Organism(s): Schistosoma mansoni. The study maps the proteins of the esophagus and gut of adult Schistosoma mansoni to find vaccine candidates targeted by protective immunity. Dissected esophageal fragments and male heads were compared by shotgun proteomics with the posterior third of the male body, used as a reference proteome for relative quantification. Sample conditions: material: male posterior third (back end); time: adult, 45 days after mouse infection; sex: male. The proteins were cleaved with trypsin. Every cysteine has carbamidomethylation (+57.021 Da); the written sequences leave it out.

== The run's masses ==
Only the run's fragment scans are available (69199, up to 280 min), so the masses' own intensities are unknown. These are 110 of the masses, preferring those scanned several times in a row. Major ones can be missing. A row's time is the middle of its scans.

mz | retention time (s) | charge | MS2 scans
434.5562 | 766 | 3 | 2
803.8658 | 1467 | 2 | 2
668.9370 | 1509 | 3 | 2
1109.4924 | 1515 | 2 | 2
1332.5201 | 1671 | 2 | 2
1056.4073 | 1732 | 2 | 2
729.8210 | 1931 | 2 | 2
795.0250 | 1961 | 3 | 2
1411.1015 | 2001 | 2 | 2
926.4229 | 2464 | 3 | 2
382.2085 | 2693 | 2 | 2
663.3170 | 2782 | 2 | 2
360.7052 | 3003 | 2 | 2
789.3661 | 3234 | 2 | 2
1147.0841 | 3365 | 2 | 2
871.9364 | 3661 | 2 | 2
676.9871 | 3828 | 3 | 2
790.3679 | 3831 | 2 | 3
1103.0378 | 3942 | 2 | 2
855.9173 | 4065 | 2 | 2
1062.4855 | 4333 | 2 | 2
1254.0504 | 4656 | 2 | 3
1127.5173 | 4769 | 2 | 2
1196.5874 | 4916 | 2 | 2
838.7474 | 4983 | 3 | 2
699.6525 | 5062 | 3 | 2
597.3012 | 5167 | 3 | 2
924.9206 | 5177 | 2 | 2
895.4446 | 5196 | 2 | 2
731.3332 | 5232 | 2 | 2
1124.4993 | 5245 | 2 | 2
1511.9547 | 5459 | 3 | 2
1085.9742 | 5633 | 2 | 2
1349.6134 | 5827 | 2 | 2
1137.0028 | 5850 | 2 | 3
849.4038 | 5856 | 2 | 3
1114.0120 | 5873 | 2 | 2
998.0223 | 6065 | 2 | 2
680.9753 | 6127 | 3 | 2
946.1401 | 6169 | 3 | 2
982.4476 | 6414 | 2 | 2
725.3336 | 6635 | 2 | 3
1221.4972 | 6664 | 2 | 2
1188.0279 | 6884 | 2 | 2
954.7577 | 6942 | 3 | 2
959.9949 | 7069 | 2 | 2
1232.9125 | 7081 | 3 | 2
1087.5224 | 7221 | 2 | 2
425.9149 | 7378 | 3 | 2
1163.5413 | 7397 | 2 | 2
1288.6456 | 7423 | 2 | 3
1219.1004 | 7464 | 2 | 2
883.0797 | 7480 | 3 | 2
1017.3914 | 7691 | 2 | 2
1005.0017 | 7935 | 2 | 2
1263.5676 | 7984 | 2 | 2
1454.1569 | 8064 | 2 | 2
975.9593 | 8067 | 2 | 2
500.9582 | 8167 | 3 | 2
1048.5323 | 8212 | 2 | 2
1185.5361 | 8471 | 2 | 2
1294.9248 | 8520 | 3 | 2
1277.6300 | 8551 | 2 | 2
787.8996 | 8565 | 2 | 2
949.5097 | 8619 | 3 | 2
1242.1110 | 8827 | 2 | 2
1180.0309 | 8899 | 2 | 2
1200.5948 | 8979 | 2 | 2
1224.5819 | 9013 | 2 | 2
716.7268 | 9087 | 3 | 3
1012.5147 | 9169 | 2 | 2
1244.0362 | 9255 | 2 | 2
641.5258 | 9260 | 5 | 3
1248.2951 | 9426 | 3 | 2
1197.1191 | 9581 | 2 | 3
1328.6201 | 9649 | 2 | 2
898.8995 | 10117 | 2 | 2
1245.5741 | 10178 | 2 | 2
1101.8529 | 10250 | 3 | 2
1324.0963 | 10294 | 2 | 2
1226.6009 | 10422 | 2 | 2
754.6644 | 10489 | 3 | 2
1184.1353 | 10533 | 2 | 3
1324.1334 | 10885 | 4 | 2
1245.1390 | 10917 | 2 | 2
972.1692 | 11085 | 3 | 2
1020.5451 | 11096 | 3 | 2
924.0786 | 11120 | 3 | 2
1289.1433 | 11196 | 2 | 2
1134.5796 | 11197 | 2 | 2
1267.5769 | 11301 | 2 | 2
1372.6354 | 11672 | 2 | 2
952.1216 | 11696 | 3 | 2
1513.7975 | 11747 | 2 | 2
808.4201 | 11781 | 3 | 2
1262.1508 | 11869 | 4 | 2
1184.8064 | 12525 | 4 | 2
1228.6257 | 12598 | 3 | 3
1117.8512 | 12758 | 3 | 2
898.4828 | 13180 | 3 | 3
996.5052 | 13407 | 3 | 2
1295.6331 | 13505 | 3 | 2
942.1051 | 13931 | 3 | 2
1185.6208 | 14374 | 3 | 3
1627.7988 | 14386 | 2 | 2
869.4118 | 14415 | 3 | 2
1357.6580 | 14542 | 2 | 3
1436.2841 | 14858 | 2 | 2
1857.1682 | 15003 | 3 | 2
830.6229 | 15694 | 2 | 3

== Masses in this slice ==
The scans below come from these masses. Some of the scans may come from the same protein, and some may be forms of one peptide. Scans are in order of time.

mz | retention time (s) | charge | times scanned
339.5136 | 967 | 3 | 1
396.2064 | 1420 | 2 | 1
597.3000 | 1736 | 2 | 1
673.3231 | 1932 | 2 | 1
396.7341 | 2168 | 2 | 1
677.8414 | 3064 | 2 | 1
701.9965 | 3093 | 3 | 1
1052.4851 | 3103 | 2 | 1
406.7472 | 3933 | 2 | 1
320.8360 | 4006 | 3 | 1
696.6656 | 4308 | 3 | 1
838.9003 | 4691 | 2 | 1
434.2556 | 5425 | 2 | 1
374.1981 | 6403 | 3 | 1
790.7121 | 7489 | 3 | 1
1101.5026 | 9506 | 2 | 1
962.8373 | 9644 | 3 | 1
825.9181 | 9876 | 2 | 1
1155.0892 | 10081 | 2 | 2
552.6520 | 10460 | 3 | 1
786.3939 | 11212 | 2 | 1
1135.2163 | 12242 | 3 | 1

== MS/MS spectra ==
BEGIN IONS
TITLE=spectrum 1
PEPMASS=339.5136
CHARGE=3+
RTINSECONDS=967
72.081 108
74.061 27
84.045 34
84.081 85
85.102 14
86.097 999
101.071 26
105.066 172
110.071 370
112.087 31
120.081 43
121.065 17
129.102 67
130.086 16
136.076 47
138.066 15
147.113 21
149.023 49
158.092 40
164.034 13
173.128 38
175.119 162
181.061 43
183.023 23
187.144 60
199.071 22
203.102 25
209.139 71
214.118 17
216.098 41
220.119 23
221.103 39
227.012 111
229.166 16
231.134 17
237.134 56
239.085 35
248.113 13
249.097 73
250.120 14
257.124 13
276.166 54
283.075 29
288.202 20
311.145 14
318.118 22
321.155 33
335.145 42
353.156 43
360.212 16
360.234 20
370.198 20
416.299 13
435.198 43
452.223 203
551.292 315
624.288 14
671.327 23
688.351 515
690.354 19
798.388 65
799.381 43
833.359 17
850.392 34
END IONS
Proposed peptide: ISQHVNYR
Confidence: 99%
Labelled peaks:
  72.08 imm(V)
  84.05 imm(Q-17)
  86.10 imm(L/I)
  101.07 imm(Q)
  110.07 imm(H)
  112.09 imm(R-17)
  136.08 imm(Y)
  158.09 y1-17
  173.13 a2
  175.12 y1
  209.14 internal HV-28
  214.12 internal VN
  216.10 internal SQ
  237.13 internal HV
  321.16 y2-17
  335.15 internal SQH-18
  353.16 internal SQH
  435.20 y3-17
  452.22 y3
  551.29 y4
  671.33 y5-17
  688.35 y5
  799.38 y6-17

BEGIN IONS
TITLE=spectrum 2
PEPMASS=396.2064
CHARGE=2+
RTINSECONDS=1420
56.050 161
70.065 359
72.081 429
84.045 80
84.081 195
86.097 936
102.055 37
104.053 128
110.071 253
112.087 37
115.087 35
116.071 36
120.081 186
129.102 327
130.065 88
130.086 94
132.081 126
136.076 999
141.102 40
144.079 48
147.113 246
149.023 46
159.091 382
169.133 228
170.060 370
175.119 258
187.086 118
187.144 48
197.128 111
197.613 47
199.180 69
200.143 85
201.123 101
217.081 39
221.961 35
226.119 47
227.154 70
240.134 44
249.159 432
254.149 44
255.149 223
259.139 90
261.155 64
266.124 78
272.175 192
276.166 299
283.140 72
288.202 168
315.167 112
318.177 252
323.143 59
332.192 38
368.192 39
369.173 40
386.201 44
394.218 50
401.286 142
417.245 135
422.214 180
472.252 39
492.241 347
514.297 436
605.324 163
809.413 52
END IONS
Proposed peptide: (-17.03)-QKFSGGGK
Confidence: 45%
Not ruled out: TRSDANK [5%]
Labelled peaks (top candidate):
  84.05 a1
  84.08 imm(K-17)
  120.08 imm(F)
  129.10 y1-18
  130.09 y1-17
  147.11 y1
  240.13 b2
  261.16 y3
  318.18 y4

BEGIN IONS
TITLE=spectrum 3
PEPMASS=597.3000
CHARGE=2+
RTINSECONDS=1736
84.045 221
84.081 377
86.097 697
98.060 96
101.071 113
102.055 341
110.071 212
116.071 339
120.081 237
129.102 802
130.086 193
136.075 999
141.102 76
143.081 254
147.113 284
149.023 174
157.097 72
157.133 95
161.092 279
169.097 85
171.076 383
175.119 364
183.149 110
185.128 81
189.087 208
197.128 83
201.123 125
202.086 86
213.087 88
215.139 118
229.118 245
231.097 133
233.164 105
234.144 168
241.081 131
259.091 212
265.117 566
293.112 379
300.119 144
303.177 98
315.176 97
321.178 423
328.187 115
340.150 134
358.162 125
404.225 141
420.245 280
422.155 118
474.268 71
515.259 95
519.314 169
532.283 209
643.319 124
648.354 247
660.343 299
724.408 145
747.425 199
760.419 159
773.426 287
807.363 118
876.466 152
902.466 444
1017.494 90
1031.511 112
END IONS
Proposed peptide: STEEVEVVSSK
Confidence: 99%
Labelled peaks:
  84.05 imm(E-18)
  84.08 imm(K-17)
  102.06 imm(E)
  129.10 y1-18
  130.09 y1-17
  147.11 y1
  161.09 a2
  171.08 b2-18
  189.09 b2
  234.14 y2
  300.12 b3-18
  321.18 y3
  328.19 internal VEV
  340.15 internal EEV-18
  358.16 internal EEV
  420.25 y4
  519.31 y5
  648.35 y6
  747.43 y7
  876.47 y8

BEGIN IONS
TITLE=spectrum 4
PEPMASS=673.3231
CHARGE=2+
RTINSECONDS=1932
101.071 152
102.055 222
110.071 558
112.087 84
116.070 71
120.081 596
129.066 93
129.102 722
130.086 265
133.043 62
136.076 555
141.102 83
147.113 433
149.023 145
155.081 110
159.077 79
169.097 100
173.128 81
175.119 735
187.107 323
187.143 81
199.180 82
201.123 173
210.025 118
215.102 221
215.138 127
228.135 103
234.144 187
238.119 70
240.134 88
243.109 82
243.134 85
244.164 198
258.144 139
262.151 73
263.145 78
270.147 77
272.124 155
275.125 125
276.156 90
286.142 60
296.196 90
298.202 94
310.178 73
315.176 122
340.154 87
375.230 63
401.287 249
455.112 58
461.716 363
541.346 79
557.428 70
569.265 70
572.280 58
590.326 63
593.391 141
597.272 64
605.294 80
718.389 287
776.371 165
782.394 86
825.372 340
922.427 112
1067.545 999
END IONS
Proposed peptide: DVINQGFSNHSK
Confidence: 90%
Labelled peaks:
  101.07 imm(Q)
  110.07 imm(H)
  120.08 imm(F)
  129.10 y1-18
  130.09 y1-17
  147.11 y1
  187.11 a2
  215.10 b2
  234.14 y2
  310.18 b3-18
  572.28 y5
  776.37 y7

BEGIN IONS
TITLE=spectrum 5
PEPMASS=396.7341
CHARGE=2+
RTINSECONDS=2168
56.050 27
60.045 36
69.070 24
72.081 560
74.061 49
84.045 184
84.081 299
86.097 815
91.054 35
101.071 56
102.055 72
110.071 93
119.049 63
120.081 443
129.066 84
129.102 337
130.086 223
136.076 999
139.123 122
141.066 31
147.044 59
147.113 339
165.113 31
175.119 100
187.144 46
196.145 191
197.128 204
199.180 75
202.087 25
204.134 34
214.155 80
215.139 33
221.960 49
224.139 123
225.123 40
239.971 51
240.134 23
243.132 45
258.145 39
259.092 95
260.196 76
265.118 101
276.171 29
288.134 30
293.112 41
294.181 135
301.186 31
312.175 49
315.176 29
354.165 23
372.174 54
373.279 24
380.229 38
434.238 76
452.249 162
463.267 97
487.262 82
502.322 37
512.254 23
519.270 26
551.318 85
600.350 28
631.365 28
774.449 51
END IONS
Proposed peptide: QLVGTFK
Confidence: 98%
Labelled peaks:
  72.08 imm(V)
  74.06 imm(T)
  84.05 imm(Q-17)
  84.08 imm(K-17)
  86.10 imm(L/I)
  101.07 a1
  120.08 imm(F)
  129.10 y1-18
  130.09 y1-17
  147.11 y1
  214.16 a2
  224.14 b2-18
  225.12 b2-17
  240.13 internal VGT-18
  258.15 internal VGT
  276.17 y2-18
  294.18 y2
  380.23 b4-18
  434.24 y4-18
  452.25 y4
  551.32 y5

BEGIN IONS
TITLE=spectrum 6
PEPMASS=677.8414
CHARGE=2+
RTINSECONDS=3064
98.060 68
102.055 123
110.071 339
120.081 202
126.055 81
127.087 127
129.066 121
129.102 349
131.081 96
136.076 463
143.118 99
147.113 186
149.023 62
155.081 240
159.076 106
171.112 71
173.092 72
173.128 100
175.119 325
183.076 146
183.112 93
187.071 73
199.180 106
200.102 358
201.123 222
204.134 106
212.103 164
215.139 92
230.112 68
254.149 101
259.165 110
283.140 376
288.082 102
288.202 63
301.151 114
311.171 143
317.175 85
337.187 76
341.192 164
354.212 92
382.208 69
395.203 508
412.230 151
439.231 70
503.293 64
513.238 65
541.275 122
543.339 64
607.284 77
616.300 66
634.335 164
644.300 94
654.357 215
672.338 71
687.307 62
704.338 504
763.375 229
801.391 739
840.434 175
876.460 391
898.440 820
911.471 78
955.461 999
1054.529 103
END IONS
Proposed peptide: AGATVGPPPPDYGR
Confidence: 99%
Labelled peaks:
  127.09 internal GP-28
  129.07 b2
  136.08 imm(Y)
  155.08 internal GP
  173.09 internal AT
  173.13 internal TV-28
  175.12 y1
  183.11 internal TV-18
  200.10 b3
  201.12 internal TV
  212.10 internal GAT-18
  230.11 internal GAT
  254.15 internal VGP
  283.14 b4-18
  301.15 b4
  382.21 b5-18
  395.20 y3
  439.23 b6-18
  607.28 y5
  687.31 y6-17
  704.34 y6
  801.39 y7
  898.44 y8
  955.46 y9
  1054.53 y10

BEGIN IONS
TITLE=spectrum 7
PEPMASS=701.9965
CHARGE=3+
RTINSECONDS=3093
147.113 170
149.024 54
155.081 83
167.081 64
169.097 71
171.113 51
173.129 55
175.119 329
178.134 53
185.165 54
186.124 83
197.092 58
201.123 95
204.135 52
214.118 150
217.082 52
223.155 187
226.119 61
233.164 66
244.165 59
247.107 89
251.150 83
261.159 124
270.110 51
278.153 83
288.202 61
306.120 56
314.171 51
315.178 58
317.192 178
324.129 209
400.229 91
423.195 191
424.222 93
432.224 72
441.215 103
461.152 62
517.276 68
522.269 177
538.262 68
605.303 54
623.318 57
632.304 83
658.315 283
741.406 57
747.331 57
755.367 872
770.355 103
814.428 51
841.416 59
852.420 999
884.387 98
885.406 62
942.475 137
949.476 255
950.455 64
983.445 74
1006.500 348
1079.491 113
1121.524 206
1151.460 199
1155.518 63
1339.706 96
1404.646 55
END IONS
Proposed peptide: GEHVVTM(+15.99)NVDGPPPPEDAAR
Confidence: 99%
Labelled peaks:
  155.08 internal GP
  173.13 internal VT-28
  175.12 y1
  186.12 internal NV-28
  201.12 internal VT
  214.12 internal NV
  270.11 internal DGP
  306.12 b3-18
  317.19 y3
  324.13 b3
  423.20 b4
  432.22 y4
  522.27 b5
  605.30 b6-18
  623.32 b6
  658.32 y6
  755.37 y7
  770.36 b7
  852.42 y8
  884.39 b8
  885.41 b17-18(2+)
  949.48 y9
  950.46 y18-18(2+)
  983.45 b9
  1006.50 y10
  1121.52 y11
  1155.52 b11

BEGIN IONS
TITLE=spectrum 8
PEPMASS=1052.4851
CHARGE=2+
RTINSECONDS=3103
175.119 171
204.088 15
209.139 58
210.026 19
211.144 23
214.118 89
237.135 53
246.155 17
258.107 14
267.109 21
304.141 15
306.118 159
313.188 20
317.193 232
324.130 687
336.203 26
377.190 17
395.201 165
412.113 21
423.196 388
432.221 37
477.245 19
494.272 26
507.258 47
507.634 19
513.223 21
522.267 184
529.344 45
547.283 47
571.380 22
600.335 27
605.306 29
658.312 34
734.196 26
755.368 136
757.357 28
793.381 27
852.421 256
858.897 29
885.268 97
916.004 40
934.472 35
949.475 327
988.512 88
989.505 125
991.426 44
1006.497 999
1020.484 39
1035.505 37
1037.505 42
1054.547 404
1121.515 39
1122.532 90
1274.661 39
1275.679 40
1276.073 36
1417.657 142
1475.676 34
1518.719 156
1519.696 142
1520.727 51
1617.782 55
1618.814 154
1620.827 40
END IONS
The same neutral mass as scan 7, in a different charge state and at about the same time. Recurring here: scan 7's y3, y4, y6, y7, y8, y9, y10 and y11.
Proposed peptide: GEHVVTM(+15.99)NVDGPPPPEDAAR
Confidence: 90%
Labelled peaks:
  175.12 y1
  209.14 internal HV-28
  214.12 internal NV
  237.14 internal HV
  246.16 y2
  258.11 internal DAA
  267.11 internal EH
  306.12 b3-18
  317.19 y3
  324.13 b3
  336.20 internal HVV
  395.20 a4
  423.20 b4
  432.22 y4
  494.27 a5
  522.27 b5
  605.31 b6-18
  658.31 y6
  755.37 y7
  852.42 y8
  949.48 y9
  1006.50 y10
  1121.52 y11
  1518.72 y15-64
  1617.78 y16-64

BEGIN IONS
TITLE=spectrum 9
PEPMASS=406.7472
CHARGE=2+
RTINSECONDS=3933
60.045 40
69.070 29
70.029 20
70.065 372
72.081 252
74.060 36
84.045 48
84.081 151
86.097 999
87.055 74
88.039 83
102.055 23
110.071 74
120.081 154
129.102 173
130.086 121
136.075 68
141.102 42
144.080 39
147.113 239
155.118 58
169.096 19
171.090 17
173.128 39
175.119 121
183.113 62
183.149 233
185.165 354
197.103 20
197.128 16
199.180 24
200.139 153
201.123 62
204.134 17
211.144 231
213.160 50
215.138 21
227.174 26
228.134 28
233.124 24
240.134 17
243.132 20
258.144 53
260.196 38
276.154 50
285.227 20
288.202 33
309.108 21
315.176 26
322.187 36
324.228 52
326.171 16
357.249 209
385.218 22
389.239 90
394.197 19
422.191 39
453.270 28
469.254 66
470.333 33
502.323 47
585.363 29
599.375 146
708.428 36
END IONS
Proposed peptide: NLDIPIK
Confidence: 98%
Labelled peaks:
  70.07 imm(P)
  84.08 imm(K-17)
  86.10 imm(L/I)
  87.06 a1
  88.04 imm(D)
  129.10 y1-18
  130.09 y1-17
  147.11 y1
  200.14 a2
  228.13 b2
  260.20 y2
  324.23 internal IPI
  326.17 internal DIP
  357.25 y3
  470.33 y4
  585.36 y5

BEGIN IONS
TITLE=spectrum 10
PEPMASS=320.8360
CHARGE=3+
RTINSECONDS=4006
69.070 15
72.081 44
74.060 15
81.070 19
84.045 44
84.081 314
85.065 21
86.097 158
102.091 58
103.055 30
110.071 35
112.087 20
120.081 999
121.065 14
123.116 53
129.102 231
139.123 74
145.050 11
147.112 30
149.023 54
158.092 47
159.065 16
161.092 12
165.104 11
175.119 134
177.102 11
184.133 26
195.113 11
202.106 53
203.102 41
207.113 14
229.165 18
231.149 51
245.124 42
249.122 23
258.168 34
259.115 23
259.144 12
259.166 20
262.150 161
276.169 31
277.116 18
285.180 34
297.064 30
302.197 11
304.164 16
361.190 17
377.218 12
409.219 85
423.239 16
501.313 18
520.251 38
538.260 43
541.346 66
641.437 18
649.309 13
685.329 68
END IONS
Proposed peptide: FKFEFSR
Confidence: 98%
Labelled peaks:
  84.05 imm(E-18)
  84.08 imm(K-17)
  112.09 imm(R-17)
  120.08 imm(F)
  158.09 y1-17
  175.12 y1
  245.12 y2-17
  249.12 internal FE-28
  259.14 b2-17
  262.15 y2
  276.17 b2
  277.12 internal FE
  409.22 y3
  423.24 b3
  520.25 y4-18
  538.26 y4
  685.33 y5

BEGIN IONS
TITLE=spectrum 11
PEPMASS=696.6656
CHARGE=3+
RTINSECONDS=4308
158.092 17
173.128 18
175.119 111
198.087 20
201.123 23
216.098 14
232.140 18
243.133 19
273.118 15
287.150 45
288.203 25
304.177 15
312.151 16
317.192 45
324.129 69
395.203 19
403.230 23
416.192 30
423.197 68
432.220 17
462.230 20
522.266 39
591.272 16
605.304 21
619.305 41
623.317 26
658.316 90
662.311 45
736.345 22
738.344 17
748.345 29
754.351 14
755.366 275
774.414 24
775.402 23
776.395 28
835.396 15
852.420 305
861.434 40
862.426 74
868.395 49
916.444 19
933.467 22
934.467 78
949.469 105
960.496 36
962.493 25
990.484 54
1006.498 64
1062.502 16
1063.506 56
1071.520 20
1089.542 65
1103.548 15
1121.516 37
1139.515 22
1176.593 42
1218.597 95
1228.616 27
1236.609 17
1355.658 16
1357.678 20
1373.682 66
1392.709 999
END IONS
Relative to scan 8, this peptide measures about 15.98 Da lighter. The peaks in common include scan 8's y3, y4, y6, y7, y8, y9, y10 and y11.
Proposed peptide: GEHVVTMNVDGPPPPEDAAR
Confidence: 99%
Labelled peaks:
  158.09 y1-17
  175.12 y1
  317.19 y3
  324.13 b3
  395.20 a4
  423.20 b4
  432.22 y4
  522.27 b5
  605.30 b6-18
  623.32 b6
  658.32 y6
  736.35 b7-18
  738.34 y7-17
  754.35 b7
  755.37 y7
  835.40 y8-17
  852.42 y8
  868.40 b8
  949.47 y9
  1006.50 y10
  1121.52 y11
  1139.52 b11
Probable second peptide in the scan: FREVLESELDR (2+, m/z 696.86): b2 304.18, y3 403.23, y5 619.31, y6 748.35, b6 774.41, y7 861.43, y8 960.50, b8 990.48, y9 1089.54, b10 1218.60

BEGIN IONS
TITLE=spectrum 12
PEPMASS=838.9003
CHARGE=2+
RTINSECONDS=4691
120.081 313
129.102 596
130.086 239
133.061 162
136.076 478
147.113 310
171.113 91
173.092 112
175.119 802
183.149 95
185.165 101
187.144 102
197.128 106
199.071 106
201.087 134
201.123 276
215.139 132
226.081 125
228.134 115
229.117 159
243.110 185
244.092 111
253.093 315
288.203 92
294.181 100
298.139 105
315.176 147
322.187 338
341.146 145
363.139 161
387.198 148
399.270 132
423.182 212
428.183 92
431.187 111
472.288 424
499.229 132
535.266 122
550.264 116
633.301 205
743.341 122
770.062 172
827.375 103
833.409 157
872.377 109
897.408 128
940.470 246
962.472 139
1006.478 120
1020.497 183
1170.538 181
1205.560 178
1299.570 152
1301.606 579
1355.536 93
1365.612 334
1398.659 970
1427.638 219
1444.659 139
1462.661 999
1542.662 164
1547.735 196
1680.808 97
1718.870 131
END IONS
Proposed peptide: LTPPNEQSIM(+15.99)YPDR
Confidence: 90%
Labelled peaks:
  136.08 imm(Y)
  175.12 y1
  187.14 a2
  197.13 b2-18
  215.14 b2
  294.18 b3-18
  341.15 internal PNE
  387.20 y3
  550.26 y4
  633.30 y5-64
  833.41 y7-64
  897.41 y7
  1301.61 y11-64
  1365.61 y11
  1398.66 y12-64
  1444.66 y12-18
  1462.66 y12

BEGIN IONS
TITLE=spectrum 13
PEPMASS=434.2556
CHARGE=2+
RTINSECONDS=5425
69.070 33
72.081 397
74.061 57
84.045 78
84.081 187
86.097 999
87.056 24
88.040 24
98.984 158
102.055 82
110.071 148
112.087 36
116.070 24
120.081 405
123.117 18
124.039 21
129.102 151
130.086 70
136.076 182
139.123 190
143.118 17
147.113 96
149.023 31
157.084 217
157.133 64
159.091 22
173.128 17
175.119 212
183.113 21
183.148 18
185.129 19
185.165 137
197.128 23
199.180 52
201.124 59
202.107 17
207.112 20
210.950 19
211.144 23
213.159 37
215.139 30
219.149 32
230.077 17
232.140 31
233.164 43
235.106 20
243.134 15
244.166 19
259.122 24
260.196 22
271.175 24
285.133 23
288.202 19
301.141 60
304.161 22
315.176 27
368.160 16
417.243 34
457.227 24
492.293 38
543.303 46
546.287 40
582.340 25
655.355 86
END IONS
Proposed peptide: VLYGFIR
Confidence: 30%
Labelled peaks:
  72.08 imm(V)
  86.10 imm(L/I)
  112.09 imm(R-17)
  120.08 imm(F)
  136.08 imm(Y)
  175.12 y1
  185.17 a2
  213.16 b2
  271.18 y2-17
  288.20 y2
  368.16 internal YGF
  492.29 y4
  655.36 y5

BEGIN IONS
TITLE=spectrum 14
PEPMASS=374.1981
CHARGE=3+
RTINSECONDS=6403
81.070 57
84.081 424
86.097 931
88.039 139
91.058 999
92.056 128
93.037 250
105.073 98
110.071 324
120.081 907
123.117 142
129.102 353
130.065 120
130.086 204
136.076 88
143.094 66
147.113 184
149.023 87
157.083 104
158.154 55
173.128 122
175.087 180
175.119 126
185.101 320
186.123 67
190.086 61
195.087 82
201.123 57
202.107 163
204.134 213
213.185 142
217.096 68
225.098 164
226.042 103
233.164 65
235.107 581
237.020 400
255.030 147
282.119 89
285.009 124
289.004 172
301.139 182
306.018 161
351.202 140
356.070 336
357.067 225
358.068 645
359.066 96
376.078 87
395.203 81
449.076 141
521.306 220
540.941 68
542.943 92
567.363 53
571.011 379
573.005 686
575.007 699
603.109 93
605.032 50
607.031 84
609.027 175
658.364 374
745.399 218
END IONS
Proposed peptide: DFLSHGLFGK
Confidence: 99%
Labelled peaks:
  84.08 imm(K-17)
  86.10 imm(L/I)
  88.04 a1
  110.07 imm(H)
  120.08 imm(F)
  129.10 y1-18
  130.09 y1-17
  147.11 y1
  186.12 y2-18
  204.13 y2
  235.11 a2
  282.12 internal SHG
  351.20 y3
  395.20 internal LSHG
  521.31 y5
  658.36 y6
  745.40 y7

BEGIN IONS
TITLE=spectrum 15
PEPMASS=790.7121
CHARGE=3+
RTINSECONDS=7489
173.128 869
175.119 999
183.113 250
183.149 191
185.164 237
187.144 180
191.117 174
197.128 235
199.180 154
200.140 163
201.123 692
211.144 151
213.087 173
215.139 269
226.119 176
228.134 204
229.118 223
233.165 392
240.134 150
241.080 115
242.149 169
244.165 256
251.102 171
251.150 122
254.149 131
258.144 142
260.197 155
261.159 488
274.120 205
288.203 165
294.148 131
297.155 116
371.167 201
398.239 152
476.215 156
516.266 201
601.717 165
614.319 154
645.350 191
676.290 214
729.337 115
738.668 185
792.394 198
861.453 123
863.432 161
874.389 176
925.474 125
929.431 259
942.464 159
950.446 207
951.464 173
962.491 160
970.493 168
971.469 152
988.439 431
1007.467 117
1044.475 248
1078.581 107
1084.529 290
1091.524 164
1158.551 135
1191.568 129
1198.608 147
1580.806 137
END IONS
Proposed peptide: no reliable match

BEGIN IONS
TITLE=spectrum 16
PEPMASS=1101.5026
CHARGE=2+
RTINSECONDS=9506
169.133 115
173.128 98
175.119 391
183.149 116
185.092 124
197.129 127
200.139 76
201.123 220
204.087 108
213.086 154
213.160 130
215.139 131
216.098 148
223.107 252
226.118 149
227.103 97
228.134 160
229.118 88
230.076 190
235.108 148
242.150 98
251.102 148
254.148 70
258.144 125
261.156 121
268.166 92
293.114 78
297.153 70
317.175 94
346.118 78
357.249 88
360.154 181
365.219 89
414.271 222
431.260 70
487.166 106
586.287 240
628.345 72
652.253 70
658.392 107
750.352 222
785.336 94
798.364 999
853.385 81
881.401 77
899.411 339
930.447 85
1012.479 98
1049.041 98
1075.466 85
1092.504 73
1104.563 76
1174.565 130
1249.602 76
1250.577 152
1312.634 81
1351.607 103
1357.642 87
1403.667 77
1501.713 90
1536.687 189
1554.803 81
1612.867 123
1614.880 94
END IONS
Proposed peptide: SYSTNITMEYLTPDFYEK
Confidence: 90%
Labelled peaks:
  223.11 a2
  251.10 b2
  258.14 y2-18
  360.15 internal PDF
  586.29 y4
  798.36 y6
  881.40 y7-18
  899.41 y7
  1536.69 y12

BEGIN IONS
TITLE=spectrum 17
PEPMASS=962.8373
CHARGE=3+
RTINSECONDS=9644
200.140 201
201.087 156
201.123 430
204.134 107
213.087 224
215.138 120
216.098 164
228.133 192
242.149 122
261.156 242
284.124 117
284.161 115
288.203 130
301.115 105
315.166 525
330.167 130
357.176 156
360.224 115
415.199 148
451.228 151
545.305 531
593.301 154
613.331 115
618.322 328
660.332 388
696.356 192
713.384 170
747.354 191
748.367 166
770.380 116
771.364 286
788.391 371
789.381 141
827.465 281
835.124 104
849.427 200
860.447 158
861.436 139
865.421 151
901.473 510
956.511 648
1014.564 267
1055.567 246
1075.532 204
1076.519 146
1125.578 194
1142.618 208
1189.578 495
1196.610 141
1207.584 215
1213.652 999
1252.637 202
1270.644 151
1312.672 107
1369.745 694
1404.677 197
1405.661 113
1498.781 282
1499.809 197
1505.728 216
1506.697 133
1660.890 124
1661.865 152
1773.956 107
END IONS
Proposed peptide: no confident match

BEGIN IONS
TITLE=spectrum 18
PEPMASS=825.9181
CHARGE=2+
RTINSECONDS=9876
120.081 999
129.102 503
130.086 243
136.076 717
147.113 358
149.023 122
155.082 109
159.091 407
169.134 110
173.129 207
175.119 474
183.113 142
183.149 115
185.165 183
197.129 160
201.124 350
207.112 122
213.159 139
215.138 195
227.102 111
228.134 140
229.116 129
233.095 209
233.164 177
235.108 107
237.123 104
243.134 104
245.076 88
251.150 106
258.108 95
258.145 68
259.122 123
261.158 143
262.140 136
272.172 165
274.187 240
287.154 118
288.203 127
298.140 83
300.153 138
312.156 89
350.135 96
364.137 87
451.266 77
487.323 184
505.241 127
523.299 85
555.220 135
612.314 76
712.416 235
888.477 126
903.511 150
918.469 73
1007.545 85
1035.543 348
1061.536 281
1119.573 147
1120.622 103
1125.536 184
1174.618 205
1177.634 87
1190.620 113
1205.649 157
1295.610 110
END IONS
Proposed peptide: TMMLLGYEPFPPVR
Confidence: 60%
Labelled peaks:
  120.08 imm(F)
  136.08 imm(Y)
  175.12 y1
  233.10 b2
  274.19 y2
  350.14 internal GYE
  364.14 b3
  451.27 y4-17
  712.42 y6
  1061.54 y9
  1174.62 y10

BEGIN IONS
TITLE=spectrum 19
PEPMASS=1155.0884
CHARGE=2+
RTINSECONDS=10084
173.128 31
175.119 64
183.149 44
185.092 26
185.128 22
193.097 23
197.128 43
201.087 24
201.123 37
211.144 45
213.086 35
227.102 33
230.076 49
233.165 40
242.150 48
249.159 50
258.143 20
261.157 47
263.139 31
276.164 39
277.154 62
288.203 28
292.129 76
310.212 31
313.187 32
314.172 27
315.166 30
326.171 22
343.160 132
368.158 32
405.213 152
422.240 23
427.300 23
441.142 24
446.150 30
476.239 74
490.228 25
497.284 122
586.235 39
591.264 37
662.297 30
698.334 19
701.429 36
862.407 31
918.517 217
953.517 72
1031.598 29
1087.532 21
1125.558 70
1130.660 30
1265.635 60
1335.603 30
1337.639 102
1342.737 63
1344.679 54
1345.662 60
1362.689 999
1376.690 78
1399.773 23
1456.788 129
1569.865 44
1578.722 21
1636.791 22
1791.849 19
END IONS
Proposed peptide: TDNDFFLGGPDVLPPGAVPPGAR
Confidence: 90%
Labelled peaks:
  175.12 y1
  446.15 b4
  497.28 y5
  918.52 y10
  1031.60 y11
  1130.66 y12
  1342.74 y14
  1399.77 y15
  1456.79 y16
  1569.87 y17
Probable second peptide in the scan: NDLFLQLQTEQDSLADAEEK (2+, m/z 1154.05): b2 230.08, b3 343.16, b4 490.23, y5 591.26, y6 662.30

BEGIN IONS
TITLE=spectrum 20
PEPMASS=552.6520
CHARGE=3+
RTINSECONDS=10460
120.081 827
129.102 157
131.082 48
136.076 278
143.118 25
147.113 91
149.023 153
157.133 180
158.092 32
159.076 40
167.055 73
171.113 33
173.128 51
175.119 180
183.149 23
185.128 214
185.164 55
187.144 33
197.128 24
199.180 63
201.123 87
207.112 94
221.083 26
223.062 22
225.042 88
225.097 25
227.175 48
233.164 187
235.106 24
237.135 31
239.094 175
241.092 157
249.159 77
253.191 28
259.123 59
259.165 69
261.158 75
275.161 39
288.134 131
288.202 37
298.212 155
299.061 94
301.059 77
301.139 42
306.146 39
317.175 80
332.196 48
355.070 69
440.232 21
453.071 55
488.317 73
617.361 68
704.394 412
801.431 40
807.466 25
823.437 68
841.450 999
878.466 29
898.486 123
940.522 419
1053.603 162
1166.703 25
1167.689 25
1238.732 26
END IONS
Proposed peptide: ASFIALLVHSELLSR
Confidence: 98%
Labelled peaks:
  120.08 imm(F)
  131.08 a2
  157.13 internal IA-28
  158.09 y1-17
  159.08 b2
  173.13 internal LS-28
  175.12 y1
  185.13 internal IA
  199.18 internal LL-28
  201.12 internal LS
  207.11 internal SF-28
  225.10 internal HS
  227.18 internal LL
  233.16 internal FI-28
  235.11 internal SF
  237.14 internal VH
  261.16 internal FI
  288.13 b3-18
  298.21 internal IAL
  306.15 b3
  332.20 internal FIA
  488.32 y4
  617.36 y5
  704.39 y6
  823.44 y7-18
  841.45 y7
  940.52 y8
  1053.60 y9

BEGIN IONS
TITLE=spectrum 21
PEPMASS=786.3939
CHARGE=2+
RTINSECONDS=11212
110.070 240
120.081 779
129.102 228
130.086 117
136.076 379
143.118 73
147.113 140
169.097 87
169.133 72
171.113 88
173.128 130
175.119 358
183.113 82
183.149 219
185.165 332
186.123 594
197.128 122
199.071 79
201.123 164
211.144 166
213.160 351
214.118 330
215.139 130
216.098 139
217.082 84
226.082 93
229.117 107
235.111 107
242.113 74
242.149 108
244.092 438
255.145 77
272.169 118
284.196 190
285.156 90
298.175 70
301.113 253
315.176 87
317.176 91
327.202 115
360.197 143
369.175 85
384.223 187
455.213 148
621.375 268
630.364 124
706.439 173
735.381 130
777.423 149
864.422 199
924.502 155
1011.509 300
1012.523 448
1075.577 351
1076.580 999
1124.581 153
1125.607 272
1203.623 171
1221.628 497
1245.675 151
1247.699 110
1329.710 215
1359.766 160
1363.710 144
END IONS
Proposed peptide: NEGFLSFFSGLTPR
Confidence: 99%
Labelled peaks:
  120.08 imm(F)
  175.12 y1
  216.10 a2
  226.08 b2-18
  244.09 b2
  255.15 y2-17
  272.17 y2
  301.11 b3
  630.36 y6
  777.42 y7
  924.50 y8
  1011.51 y9

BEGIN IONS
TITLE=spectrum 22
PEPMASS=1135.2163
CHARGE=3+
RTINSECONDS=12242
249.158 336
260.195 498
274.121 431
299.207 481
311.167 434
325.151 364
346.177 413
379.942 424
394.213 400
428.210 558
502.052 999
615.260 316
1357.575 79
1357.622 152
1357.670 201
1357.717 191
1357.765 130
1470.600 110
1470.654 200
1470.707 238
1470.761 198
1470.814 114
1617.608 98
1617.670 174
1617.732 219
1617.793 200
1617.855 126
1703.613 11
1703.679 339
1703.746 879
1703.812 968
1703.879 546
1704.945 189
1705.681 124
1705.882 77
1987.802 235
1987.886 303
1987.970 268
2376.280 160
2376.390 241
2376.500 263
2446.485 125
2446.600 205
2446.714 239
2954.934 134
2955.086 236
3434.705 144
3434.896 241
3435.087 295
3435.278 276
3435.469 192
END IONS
Proposed peptide: no peptide assigned

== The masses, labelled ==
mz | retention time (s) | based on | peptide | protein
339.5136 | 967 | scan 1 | ISQHVNYR | Sm protein B (G4VKW3)
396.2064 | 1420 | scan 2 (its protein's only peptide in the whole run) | (-17.03)-QKFSGGGK (only a guess) | Calponin-homology (CH) domain-containing protein (A0A5K4FCY1), if the peptide is right (rests on one peptide)
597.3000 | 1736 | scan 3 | STEEVEVVSSK | Signal peptide peptidase (A0A5K4FCU6)
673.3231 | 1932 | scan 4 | DVINQGFSNHSK | Alpha-MPP (A0A3Q0KJC3)
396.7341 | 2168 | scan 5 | QLVGTFK | Sm protein B (G4VKW3)
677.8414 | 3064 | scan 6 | AGATVGPPPPDYGR | Putative proteasome inhibitor (G4VGG1)
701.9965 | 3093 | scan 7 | GEHVVTM(+15.99)NVDGPPPPEDAAR | Sm protein B (G4VKW3)
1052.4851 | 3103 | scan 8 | GEHVVTM(+15.99)NVDGPPPPEDAAR | Sm protein B (G4VKW3)
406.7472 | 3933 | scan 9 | NLDIPIK | Signal peptide peptidase (A0A5K4FCU6)
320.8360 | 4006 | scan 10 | FKFEFSR | Signal peptide peptidase (A0A5K4FCU6)
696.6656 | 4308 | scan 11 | GEHVVTMNVDGPPPPEDAAR | Sm protein B (G4VKW3)
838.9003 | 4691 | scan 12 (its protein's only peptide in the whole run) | LTPPNEQSIM(+15.99)YPDR | Phosphoacetylglucosamine mutase (A0A3Q0KQQ5) (rests on one peptide)
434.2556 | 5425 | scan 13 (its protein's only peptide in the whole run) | VLYGFIR (only a guess) | Drebrin-like protein (A0A5K4F1H5), if the peptide is right (rests on one peptide)
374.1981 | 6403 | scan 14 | DFLSHGLFGK | Signal peptide peptidase (A0A5K4FCU6)
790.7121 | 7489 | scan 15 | unassigned | -
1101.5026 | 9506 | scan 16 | SYSTNITMEYLTPDFYEK | Putative mitochondrial carrier (A0A3Q0KTZ0)
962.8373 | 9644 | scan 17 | unassigned | -
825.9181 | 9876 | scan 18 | TMMLLGYEPFPPVR (uncertain) | Putative mitochondrial carrier (A0A3Q0KTZ0), if the peptide is right
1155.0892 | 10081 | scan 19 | TDNDFFLGGPDVLPPGAVPPGAR | Putative proteasome inhibitor (G4VGG1)
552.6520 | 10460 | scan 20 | ASFIALLVHSELLSR | Putative proteasome inhibitor (G4VGG1)
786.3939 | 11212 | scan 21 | NEGFLSFFSGLTPR | Putative mitochondrial carrier (A0A3Q0KTZ0)
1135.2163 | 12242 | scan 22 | unassigned | -

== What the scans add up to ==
- Scans 1, 5, 7, 8 and 11: 3 peptides of Sm protein B (G4VKW3). These scans cover residues 9-16, 26-32 and 75-94 of its 199 residues.
- Scans 3, 9, 10 and 14: 4 peptides of Signal peptide peptidase (A0A5K4FCU6). These scans cover residues 53-63, 128-134, 233-239 and 245-254 of its 368 residues.
- Scans 6, 19 and 20: 3 peptides of Putative proteasome inhibitor (G4VGG1). These scans cover residues 45-59, 212-225 and 256-278 of its 316 residues.
- Scans 16 and 21: 2 peptides of Putative mitochondrial carrier (A0A3Q0KTZ0). These scans cover residues 93-110 and 175-188 of its 297 residues. Scan 18 may belong here too.